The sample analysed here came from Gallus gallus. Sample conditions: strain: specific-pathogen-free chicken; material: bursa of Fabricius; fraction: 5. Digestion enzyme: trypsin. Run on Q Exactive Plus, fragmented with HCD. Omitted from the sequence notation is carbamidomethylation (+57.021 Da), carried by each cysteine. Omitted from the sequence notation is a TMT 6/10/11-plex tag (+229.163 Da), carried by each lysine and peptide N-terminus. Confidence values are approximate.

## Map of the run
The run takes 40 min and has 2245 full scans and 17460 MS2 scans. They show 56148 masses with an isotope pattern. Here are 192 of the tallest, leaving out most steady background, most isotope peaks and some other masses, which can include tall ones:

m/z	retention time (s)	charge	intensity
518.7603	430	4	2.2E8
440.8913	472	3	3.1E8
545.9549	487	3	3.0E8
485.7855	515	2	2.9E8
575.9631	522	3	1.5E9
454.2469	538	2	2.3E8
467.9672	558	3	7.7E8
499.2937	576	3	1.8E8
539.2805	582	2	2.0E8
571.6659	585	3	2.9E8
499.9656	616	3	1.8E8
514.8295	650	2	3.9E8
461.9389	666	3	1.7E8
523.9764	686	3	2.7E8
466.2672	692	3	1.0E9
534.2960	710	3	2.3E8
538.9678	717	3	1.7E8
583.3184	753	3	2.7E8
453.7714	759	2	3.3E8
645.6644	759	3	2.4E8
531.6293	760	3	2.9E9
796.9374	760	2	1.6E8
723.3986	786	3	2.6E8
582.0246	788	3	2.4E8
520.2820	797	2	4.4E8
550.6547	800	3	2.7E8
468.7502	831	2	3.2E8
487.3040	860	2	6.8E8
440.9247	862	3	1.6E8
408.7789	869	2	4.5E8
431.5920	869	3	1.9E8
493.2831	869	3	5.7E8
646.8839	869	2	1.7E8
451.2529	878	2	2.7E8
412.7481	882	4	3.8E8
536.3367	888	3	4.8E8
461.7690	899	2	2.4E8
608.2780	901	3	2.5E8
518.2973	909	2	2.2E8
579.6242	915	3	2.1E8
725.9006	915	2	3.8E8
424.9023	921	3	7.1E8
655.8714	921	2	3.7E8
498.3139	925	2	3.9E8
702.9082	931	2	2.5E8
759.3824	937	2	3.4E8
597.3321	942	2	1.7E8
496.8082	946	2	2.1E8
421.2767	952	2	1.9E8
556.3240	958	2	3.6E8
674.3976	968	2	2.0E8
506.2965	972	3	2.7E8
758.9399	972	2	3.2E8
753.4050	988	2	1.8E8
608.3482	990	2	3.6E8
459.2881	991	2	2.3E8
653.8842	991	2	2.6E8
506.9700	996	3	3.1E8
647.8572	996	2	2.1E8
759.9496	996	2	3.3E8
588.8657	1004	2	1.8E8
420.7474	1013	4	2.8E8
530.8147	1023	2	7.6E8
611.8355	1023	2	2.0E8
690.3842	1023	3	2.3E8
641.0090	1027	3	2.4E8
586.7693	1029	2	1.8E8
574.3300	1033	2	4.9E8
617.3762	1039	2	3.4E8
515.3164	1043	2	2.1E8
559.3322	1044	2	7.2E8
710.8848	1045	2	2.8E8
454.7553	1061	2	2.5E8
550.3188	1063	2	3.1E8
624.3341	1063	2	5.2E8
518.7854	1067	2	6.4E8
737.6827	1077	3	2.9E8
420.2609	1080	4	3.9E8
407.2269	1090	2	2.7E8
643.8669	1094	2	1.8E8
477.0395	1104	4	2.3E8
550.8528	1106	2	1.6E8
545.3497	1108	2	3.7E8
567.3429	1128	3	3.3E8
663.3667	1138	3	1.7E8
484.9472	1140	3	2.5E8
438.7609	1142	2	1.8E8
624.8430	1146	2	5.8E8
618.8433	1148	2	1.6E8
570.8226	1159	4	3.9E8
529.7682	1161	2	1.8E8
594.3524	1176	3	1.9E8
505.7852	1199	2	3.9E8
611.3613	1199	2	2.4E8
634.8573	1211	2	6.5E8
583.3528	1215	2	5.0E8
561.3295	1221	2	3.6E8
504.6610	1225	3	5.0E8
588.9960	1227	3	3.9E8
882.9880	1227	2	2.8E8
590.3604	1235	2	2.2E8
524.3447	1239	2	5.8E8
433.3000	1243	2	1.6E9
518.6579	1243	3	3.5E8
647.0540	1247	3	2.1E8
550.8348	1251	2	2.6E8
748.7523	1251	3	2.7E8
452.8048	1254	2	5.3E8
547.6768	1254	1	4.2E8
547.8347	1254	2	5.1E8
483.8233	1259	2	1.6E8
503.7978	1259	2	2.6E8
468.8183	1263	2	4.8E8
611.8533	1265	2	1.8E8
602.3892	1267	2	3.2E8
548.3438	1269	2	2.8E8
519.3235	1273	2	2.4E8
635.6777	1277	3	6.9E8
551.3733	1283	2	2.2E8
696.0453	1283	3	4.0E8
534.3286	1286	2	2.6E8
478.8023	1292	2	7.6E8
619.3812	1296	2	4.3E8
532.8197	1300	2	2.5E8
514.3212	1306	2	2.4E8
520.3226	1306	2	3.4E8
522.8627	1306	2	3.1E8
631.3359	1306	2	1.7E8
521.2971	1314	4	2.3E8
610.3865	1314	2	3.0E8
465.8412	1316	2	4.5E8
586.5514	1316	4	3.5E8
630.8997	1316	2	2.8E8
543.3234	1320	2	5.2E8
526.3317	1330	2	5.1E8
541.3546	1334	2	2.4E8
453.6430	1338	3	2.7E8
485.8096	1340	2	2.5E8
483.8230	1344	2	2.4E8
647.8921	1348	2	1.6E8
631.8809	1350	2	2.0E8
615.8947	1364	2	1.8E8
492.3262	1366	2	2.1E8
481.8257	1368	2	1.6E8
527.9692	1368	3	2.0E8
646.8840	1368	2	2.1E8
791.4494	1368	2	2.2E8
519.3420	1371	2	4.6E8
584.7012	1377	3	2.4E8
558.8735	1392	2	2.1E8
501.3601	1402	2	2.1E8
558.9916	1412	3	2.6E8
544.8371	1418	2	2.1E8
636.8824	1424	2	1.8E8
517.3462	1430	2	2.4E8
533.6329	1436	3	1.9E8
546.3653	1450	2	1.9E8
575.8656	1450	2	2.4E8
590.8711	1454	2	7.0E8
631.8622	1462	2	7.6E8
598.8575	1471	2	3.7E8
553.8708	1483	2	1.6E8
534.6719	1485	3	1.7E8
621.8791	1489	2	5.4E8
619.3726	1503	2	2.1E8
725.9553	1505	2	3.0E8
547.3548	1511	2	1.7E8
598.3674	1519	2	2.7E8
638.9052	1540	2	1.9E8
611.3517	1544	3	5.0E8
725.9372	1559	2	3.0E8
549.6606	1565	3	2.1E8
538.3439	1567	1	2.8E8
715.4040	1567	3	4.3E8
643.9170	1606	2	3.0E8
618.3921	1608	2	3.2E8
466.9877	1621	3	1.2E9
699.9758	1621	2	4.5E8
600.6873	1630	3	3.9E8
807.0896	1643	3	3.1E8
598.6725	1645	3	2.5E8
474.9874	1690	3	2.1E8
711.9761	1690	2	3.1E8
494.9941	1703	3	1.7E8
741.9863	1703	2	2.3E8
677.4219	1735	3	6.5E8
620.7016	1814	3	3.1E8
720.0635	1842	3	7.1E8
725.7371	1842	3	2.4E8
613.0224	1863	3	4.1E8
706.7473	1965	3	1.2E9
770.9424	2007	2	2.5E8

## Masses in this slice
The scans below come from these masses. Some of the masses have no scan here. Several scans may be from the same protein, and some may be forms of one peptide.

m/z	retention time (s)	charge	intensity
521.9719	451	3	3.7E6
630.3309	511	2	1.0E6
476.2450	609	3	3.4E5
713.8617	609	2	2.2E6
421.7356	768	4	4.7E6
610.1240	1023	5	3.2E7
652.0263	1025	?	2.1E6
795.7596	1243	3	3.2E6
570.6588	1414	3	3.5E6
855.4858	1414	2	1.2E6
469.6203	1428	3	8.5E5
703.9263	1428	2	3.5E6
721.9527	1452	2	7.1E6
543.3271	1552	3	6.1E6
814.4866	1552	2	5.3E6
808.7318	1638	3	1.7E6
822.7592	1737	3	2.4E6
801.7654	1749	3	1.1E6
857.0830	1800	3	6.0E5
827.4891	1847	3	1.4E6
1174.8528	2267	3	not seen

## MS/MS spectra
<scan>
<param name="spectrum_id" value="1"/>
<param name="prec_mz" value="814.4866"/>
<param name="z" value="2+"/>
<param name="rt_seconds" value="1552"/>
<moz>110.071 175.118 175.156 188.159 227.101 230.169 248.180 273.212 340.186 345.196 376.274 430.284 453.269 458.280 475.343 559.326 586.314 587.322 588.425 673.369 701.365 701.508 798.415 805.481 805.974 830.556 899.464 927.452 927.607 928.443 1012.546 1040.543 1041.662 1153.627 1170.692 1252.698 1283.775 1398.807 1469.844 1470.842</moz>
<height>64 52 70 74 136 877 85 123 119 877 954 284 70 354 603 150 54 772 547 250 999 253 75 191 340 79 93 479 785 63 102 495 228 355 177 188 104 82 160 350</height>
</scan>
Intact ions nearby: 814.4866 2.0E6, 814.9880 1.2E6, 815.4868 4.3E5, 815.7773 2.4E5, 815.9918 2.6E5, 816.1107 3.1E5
Explained peaks:
227.101	internal-PE
230.169	intact tag
340.186	internal-PEI
345.196	b1
376.274	y1
430.284	a2
453.269	internal-PEII
458.280	b2
475.343	y2
559.326	a3
587.322	b3
588.425	y3
673.369	a4
701.365	b4
701.508	y4
798.415	b5
805.481	precursor-H2O²⁺
805.974	precursor-NH3²⁺
830.556	y5
899.464	a6
927.452	b6
927.607	y6
1012.546	a7
1040.543	b7
1153.627	b8
1170.692	y8
1252.698	b9
1283.775	y9
Putative peptide: DIENPEIIVK (confidence 99%)

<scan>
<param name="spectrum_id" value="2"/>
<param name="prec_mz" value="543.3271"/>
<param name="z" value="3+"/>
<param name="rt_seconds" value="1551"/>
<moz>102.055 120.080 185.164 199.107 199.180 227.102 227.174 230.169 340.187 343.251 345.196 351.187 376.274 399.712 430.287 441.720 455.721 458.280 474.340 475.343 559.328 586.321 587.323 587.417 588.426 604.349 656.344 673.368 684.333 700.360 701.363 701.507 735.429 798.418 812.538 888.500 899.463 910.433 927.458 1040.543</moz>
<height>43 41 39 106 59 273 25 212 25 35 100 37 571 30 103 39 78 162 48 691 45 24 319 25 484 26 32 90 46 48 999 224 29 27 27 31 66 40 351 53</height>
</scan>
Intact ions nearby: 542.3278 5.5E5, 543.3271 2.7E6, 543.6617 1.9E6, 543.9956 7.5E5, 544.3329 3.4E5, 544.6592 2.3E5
The same neutral mass as scan 1, in a different charge state and at about the same time. Recurring here: scan 1's b4, b5, b6, b7, y1, y2, y3 and y4.
Explained peaks:
102.055	Imm-E
199.107	internal-PE-CO
199.180	internal-II-CO
227.102	internal-PE
227.174	internal-II
230.169	intact tag
340.187	internal-PEI
345.196	b1
376.274	y1
430.287	a2
458.280	b2
475.343	y2
559.328	a3
587.323	b3
588.426	y3
673.368	a4
684.333	b4-NH3
701.363	b4
701.507	y4
798.418	b5
812.538	y5-H2O
899.463	a6
910.433	b6-NH3
927.458	b6
1040.543	b7
Putative peptide: DIENPEIIVK (confidence 99%)

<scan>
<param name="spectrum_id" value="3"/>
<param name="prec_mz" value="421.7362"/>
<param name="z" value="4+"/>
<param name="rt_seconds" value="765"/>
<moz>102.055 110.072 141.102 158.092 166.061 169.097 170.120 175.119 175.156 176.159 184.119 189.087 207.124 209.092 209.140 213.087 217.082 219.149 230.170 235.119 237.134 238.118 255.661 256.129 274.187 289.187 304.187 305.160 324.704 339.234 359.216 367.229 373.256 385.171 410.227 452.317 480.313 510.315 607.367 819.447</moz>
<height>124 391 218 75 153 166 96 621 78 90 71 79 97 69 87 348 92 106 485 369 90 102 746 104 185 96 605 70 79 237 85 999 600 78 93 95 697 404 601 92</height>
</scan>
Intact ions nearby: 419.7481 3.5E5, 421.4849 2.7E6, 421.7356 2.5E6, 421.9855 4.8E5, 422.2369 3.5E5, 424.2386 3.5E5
Explained peaks:
102.055	Imm-E
110.072	Imm-H
141.102	internal-PA-CO
158.092	y1-NH3
169.097	internal-PA
175.119	y1
184.119	b1²⁺
189.087	internal-SE-CO
207.124	internal-PH-CO
209.140	internal-HV-CO
213.087	internal-PD
217.082	internal-SE
230.170	intact tag
235.119	internal-PH
237.134	internal-HV
238.118	internal-PAS-H2O
255.661	y4²⁺
256.129	internal-PAS
274.187	y2
289.187	b3²⁺
304.187	y5²⁺
324.704	b4²⁺
339.234	a1
359.216	b5-H2O²⁺
367.229	b1
373.256	y3
385.171	internal-PASE
410.227	y7²⁺
452.317	a2
480.313	b2
510.315	y4
607.367	y5
819.447	y7
Putative peptide: HLPASEPDPHVVR isolated at M+1 (confidence 99%)

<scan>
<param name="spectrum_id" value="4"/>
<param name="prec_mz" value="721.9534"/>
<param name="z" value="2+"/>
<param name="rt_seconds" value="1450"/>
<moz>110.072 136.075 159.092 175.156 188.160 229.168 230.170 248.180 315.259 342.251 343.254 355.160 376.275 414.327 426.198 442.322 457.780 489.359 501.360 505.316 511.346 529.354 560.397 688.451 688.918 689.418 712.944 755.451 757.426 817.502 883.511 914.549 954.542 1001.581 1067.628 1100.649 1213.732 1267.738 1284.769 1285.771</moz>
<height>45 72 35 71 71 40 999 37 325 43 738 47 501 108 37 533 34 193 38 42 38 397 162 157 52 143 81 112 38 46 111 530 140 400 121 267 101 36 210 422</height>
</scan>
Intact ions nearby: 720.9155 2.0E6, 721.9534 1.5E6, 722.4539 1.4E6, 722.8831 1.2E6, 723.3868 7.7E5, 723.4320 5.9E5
Explained peaks:
230.170	intact tag
315.259	a1
343.254	b1
355.160	internal-PEQ
376.275	y1
414.327	a2
426.198	internal-PEQA
442.322	b2
457.780	y6²⁺
489.359	y2
501.360	a3
511.346	b3-H2O
529.354	b3
560.397	y3
688.451	y4
712.944	precursor-H2O²⁺
755.451	b5
817.502	y5
883.511	b6
914.549	y6
954.542	b7
1001.581	y7
1067.628	b8
1100.649	y8
Putative peptide: LVSPEQALK (confidence 99%)

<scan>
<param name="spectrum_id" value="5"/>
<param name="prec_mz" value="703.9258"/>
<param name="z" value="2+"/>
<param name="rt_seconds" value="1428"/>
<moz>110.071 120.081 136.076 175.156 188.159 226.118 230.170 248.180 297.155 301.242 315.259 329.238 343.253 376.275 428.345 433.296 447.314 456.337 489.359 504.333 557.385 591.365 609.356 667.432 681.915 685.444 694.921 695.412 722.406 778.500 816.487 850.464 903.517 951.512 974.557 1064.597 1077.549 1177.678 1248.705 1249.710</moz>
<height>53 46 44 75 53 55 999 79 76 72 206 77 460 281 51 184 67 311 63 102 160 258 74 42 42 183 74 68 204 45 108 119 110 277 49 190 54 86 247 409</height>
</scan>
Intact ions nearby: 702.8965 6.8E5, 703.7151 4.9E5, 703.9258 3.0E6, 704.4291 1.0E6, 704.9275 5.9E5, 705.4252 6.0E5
Explained peaks:
230.170	intact tag
315.259	a1
343.253	b1
376.275	y1
428.345	a2
433.296	y2
456.337	b2
504.333	y3
557.385	b3
591.365	y4
667.432	b4-H2O
685.444	b4
694.921	precursor-H2O²⁺
695.412	precursor-NH3²⁺
722.406	y5
816.487	b5
850.464	y6
903.517	b6
951.512	y7
974.557	b7
1064.597	y8
Putative peptide: LLTQMSAGK (confidence 99%)

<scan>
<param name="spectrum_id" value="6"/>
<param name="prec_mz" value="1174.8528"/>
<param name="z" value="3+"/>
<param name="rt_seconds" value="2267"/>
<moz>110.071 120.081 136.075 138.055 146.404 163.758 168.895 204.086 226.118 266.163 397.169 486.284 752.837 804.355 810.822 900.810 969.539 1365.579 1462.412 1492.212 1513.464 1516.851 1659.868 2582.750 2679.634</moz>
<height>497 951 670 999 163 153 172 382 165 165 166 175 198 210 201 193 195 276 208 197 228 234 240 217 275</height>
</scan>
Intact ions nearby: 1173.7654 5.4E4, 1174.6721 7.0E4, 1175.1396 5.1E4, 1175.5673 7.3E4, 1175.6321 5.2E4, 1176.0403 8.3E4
Explained peaks: no ion series assigned
Putative peptide: unassigned

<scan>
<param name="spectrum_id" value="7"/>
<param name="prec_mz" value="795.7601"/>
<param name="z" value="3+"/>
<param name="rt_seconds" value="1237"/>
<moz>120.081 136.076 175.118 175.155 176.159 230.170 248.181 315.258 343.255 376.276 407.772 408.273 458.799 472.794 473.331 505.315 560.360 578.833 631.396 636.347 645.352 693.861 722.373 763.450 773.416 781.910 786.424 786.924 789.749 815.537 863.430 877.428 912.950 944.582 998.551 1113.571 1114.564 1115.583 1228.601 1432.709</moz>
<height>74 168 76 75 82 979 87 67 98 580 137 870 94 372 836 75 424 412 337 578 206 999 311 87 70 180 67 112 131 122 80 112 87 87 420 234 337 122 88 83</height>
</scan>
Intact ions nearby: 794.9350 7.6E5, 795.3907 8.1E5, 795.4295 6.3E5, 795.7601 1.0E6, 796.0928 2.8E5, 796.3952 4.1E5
Explained peaks:
120.081	Imm-F
136.076	Imm-Y
230.170	intact tag
315.258	a1
343.255	b1
376.276	y1
408.273	b3²⁺
472.794	b4²⁺
473.331	y2
560.360	y3
578.833	b6²⁺
631.396	y4
636.347	b7²⁺
693.861	b8²⁺
722.373	b9²⁺
789.749	precursor-NH3³⁺
815.537	b3
877.428	b11²⁺
912.950	b12²⁺
944.582	b4
998.551	y7
1113.571	y8
1228.601	y9
Putative peptide: IKDEPDDDGFYASPK isolated at M+1 (confidence 99%)

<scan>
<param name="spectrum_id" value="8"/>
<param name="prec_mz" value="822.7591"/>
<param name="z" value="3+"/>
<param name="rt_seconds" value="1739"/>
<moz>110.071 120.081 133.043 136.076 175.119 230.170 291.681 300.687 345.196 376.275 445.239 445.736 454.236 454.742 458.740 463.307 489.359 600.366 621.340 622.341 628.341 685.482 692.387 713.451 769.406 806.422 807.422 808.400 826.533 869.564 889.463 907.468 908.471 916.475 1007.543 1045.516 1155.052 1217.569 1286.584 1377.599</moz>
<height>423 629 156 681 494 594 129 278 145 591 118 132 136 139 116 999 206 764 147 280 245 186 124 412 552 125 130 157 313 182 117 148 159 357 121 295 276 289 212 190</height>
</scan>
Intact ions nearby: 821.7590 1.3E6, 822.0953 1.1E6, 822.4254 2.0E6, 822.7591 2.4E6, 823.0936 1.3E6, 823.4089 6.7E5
Explained peaks:
110.071	Imm-H
120.081	Imm-F
133.043	Imm-C(cam)
136.076	Imm-Y
230.170	intact tag
291.681	y3-H2O²⁺
300.687	y3²⁺
376.275	y1
463.307	y2
600.366	y3
622.341	b4
713.451	y4
769.406	b5
826.533	y5
916.475	b6
1045.516	b7
1217.569	b9
1377.599	b10
Putative peptide: AYGTFFEGDCYVILHSK isolated at M+1 (confidence 99%)

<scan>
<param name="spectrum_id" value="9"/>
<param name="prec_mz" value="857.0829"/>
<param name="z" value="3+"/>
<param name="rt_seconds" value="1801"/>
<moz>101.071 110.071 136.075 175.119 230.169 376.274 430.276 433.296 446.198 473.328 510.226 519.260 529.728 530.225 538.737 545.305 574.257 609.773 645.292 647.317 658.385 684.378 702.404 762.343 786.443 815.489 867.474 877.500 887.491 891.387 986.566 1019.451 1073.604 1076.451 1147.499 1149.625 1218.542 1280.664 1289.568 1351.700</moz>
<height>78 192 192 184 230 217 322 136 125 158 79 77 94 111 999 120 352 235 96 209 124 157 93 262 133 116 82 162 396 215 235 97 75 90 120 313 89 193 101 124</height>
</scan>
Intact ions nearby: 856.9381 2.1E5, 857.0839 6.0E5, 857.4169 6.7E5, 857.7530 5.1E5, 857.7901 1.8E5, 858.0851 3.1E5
Explained peaks:
101.071	Imm-Q
136.075	Imm-Y
175.119	y1
230.169	intact tag
430.276	y4
519.260	b3
545.305	y5
647.317	b4
658.385	y6
762.343	b5
786.443	y7
887.491	y8
891.387	b6
986.566	y9
1019.451	b7
1147.499	b9
1149.625	y10
1218.542	b10
1280.664	y11
1289.568	b11
1351.700	y12
Putative peptide: DSSQDEQGAAAMYVTQLDAALR (confidence 99%)

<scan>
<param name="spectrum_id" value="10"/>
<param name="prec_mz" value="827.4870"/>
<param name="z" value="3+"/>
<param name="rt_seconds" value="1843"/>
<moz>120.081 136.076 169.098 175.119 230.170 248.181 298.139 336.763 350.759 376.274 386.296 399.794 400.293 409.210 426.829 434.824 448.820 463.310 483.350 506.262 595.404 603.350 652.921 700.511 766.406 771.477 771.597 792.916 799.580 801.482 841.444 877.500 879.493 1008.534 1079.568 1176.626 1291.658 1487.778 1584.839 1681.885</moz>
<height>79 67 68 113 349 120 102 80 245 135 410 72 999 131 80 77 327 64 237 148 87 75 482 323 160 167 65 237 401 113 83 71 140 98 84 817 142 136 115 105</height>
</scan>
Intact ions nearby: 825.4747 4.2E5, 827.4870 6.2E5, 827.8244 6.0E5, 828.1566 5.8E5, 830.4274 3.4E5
Explained peaks:
136.076	Imm-Y
169.098	internal-PA
175.119	y1
230.170	intact tag
298.139	internal-PAE
350.759	b2²⁺
400.293	b3²⁺
409.210	internal-PPVD
448.820	b4²⁺
506.262	internal-PPPVD
595.404	b7²⁺
603.350	y5
652.921	b8²⁺
700.511	b2
766.406	y6
792.916	y14²⁺
799.580	b3
801.482	b11²⁺
841.444	y15²⁺
879.493	y7
1008.534	y8
1079.568	y9
1176.626	y10
1291.658	y11
1487.778	y13
1584.839	y14
1681.885	y15
Putative peptide: LKVPPPVDPAELYVVTER (confidence 99%)

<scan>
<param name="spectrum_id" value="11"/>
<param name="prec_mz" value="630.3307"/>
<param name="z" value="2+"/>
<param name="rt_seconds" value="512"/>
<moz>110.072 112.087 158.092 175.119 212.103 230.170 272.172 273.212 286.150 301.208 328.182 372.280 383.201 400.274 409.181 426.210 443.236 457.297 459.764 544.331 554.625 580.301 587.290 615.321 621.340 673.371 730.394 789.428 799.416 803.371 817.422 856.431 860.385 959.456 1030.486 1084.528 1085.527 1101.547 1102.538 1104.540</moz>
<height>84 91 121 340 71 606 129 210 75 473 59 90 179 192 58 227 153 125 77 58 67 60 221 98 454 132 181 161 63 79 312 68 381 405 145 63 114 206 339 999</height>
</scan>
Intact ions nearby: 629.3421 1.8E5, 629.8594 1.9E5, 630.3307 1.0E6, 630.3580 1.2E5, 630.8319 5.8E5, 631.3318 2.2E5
Explained peaks:
112.087	Imm-R-NH3
158.092	y1-NH3
175.119	y1
212.103	internal-PGG
230.170	intact tag
273.212	a1
301.208	b1
372.280	a2
400.274	b2
426.210	y5-NH3
443.236	y5
457.297	b3
544.331	b4
587.290	y7
673.371	b5
730.394	b6
789.428	a7
799.416	b7-H2O
803.371	y9
817.422	b7
860.385	y10
959.456	y11
Putative peptide: AVGSEGSPGGGR (confidence 99%)

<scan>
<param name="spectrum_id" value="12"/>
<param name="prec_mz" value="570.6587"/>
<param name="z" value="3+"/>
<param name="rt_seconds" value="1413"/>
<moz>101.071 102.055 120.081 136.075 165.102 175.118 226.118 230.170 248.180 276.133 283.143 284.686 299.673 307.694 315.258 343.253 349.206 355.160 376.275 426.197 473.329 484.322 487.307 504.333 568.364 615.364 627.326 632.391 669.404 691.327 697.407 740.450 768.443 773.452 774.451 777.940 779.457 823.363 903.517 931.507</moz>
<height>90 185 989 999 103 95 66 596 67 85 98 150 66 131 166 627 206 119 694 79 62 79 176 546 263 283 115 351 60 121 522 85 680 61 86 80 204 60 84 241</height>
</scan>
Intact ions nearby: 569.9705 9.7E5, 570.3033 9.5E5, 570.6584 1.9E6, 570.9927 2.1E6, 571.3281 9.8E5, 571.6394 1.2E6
Explained peaks:
101.071	Imm-Q
102.055	Imm-E
120.081	Imm-F
136.075	Imm-Y
226.118	internal-PQ
230.170	intact tag
276.133	internal-FQ
315.258	a1
343.253	b1
355.160	internal-PQE
376.275	y1
426.197	internal-PQEA
487.307	y2-NH3
504.333	y2
568.364	b3
615.364	y3-NH3
627.326	y8-NH3²⁺
632.391	y3
697.407	b4
740.450	a5
768.443	b5
779.457	y4
903.517	a6
931.507	b6
Putative peptide: IPQEAYFQQK (confidence 99%)

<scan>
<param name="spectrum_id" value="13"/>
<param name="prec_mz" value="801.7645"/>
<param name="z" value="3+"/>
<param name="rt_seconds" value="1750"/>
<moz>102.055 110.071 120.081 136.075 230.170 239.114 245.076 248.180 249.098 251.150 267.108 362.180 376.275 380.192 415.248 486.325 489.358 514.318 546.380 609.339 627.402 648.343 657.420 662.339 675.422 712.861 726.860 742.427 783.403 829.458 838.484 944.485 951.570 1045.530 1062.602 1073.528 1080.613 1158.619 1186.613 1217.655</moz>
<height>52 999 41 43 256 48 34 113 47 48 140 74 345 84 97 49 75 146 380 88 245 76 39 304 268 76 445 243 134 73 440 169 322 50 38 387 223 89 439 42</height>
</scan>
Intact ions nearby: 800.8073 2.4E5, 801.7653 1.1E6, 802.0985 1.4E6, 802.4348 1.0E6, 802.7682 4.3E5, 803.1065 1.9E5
Explained peaks:
102.055	Imm-E
110.071	Imm-H
136.075	Imm-Y
230.170	intact tag
239.114	internal-HE-CO
245.076	internal-DE
249.098	internal-HE-H2O
251.150	internal-LH
267.108	internal-HE
362.180	internal-ELH-H2O
376.275	y1
380.192	internal-ELH
415.248	b2
486.325	a3
489.358	y2
514.318	b3
546.380	y3
609.339	y8²⁺
627.402	b4
662.339	b10²⁺
675.422	y4
726.860	b11²⁺
742.427	b5
783.403	b12²⁺
829.458	b6
838.484	y5
944.485	b7
951.570	y6
1045.530	a8
1062.602	y7-H2O
1073.528	b8
1080.613	y7
1158.619	a9
1186.613	b9
Putative peptide: GQVLN(deam)SDELHELYEGLK (confidence 99%)

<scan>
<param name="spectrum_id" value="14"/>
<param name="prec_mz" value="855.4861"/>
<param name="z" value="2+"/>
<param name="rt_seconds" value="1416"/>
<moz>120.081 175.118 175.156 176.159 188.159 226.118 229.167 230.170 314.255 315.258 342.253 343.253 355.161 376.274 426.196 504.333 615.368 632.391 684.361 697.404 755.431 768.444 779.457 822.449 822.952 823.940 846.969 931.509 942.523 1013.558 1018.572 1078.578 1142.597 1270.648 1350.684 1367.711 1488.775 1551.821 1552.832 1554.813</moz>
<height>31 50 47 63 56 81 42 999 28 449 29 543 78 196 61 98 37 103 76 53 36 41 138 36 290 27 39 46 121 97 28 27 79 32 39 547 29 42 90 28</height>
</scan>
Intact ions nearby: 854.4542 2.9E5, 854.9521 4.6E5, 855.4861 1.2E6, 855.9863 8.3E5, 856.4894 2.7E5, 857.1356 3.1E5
Same neutral mass as scan 12, in a different charge state and at about the same time. The peaks in common include that scan's b1, b4, b5, b6, y1, y2, y3 and y4.
Explained peaks:
120.081	Imm-F
226.118	internal-PQ
230.170	intact tag
315.258	a1
343.253	b1
355.161	internal-PQE
376.274	y1
426.196	internal-PQEA
504.333	y2
615.368	y3-NH3
632.391	y3
684.361	y9²⁺
697.404	b4
768.444	b5
779.457	y4
846.969	precursor-NH3²⁺
931.509	b6
942.523	y5
1013.558	y6
1078.578	b7
1142.597	y7
1270.648	y8
1350.684	y9-NH3
1367.711	y9
Putative peptide: IPQEAYFQQK (confidence 99%)

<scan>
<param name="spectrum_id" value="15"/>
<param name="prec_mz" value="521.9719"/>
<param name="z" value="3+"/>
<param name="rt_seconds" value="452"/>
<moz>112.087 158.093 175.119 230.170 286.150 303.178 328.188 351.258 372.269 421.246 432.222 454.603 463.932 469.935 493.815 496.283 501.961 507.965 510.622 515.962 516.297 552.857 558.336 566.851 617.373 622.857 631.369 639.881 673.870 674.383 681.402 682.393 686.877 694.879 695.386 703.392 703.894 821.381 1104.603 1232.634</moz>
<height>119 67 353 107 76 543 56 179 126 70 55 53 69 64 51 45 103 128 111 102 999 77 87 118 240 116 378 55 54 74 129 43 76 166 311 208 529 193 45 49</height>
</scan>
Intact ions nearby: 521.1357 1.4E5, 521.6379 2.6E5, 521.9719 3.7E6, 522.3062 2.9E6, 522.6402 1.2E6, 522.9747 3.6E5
Explained peaks:
112.087	Imm-R-NH3
158.093	y1-NH3
175.119	y1
230.170	intact tag
286.150	y2-NH3
303.178	y2
372.269	b2²⁺
432.222	y3
493.815	b4-NH3²⁺
516.297	precursor-NH3³⁺
558.336	b5-NH3²⁺
566.851	b5²⁺
622.857	b6-NH3²⁺
631.369	b6²⁺
821.381	y6
Putative peptide: KRPYEEQR (confidence 70%)

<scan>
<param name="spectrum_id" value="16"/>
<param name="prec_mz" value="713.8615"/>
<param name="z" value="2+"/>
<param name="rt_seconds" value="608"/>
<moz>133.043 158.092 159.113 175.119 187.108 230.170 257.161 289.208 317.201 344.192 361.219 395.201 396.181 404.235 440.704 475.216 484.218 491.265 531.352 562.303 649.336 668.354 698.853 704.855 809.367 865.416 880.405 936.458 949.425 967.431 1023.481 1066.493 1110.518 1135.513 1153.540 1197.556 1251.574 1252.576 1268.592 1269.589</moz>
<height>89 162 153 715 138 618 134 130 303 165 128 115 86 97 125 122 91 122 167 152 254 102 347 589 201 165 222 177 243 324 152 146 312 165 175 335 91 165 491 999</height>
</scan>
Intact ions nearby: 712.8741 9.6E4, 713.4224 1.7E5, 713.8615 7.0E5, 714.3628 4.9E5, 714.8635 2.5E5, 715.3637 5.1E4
Explained peaks:
133.043	Imm-C(cam)
158.092	y1-NH3
159.113	internal-SV-CO
175.119	y1
187.108	internal-SV
230.170	intact tag
257.161	y2-NH3
289.208	a1
317.201	b1
344.192	y3-NH3
361.219	y3
404.235	b2
491.265	b3
562.303	b4
649.336	b5
704.855	precursor-H2O²⁺
809.367	b6
865.416	y8
880.405	b7
936.458	y9
949.425	b8-H2O
967.431	b8
1023.481	y10
1066.493	b9
1110.518	y11
1135.513	b10-H2O
1153.540	b10
Putative peptide: SSSASCASVSVR (confidence 99%)

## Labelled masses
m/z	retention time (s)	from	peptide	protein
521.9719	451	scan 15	KRPYEEQR (uncertain)	HNRNPUL1, if the peptide is right
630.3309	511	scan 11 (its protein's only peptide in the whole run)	AVGSEGSPGGGR	EFHD2 (rests on one peptide)
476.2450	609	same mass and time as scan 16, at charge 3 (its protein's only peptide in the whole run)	SSSASCASVSVR	DPH6 (rests on one peptide)
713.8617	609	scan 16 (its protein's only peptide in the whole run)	SSSASCASVSVR	DPH6 (rests on one peptide)
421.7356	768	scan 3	HLPASEPDPHVVR isolated at M+1	HNRNPUL1
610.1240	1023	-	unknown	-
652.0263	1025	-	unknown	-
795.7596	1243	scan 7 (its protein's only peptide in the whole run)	IKDEPDDDGFYASPK isolated at M+1	DNA topoisomerase I (P79994) (rests on one peptide)
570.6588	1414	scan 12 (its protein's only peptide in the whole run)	IPQEAYFQQK	DENND2D (rests on one peptide)
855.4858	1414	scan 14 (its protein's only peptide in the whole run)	IPQEAYFQQK	DENND2D (rests on one peptide)
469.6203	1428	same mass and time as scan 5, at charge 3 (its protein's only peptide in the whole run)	LLTQMSAGK	TRAPPC6A (rests on one peptide)
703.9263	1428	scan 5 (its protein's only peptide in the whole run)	LLTQMSAGK	TRAPPC6A (rests on one peptide)
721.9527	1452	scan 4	LVSPEQALK	INTS11
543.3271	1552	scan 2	DIENPEIIVK	PDXK
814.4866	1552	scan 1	DIENPEIIVK	PDXK
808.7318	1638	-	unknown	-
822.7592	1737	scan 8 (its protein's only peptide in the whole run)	AYGTFFEGDCYVILHSK isolated at M+1	VILL (rests on one peptide)
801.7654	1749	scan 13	GQVLN(deam)SDELHELYEGLK	PDXK
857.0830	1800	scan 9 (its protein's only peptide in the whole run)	DSSQDEQGAAAMYVTQLDAALR	VILL (rests on one peptide)
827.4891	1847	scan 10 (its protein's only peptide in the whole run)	LKVPPPVDPAELYVVTER	MRPS26 (rests on one peptide)
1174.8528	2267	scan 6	unknown	-

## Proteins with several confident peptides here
- Scans 1, 2 and 13: 2 peptides of Pyridoxal kinase (PDXK, A0A8V0YBU4). These scans cover residues 56-72 and 301-310 of its 314 residues.
- Scans 8 and 9: 2 peptides of Villin like (VILL, A0A8V1A0T5). These scans cover residues 52-68 and 85-106 of its 878 residues.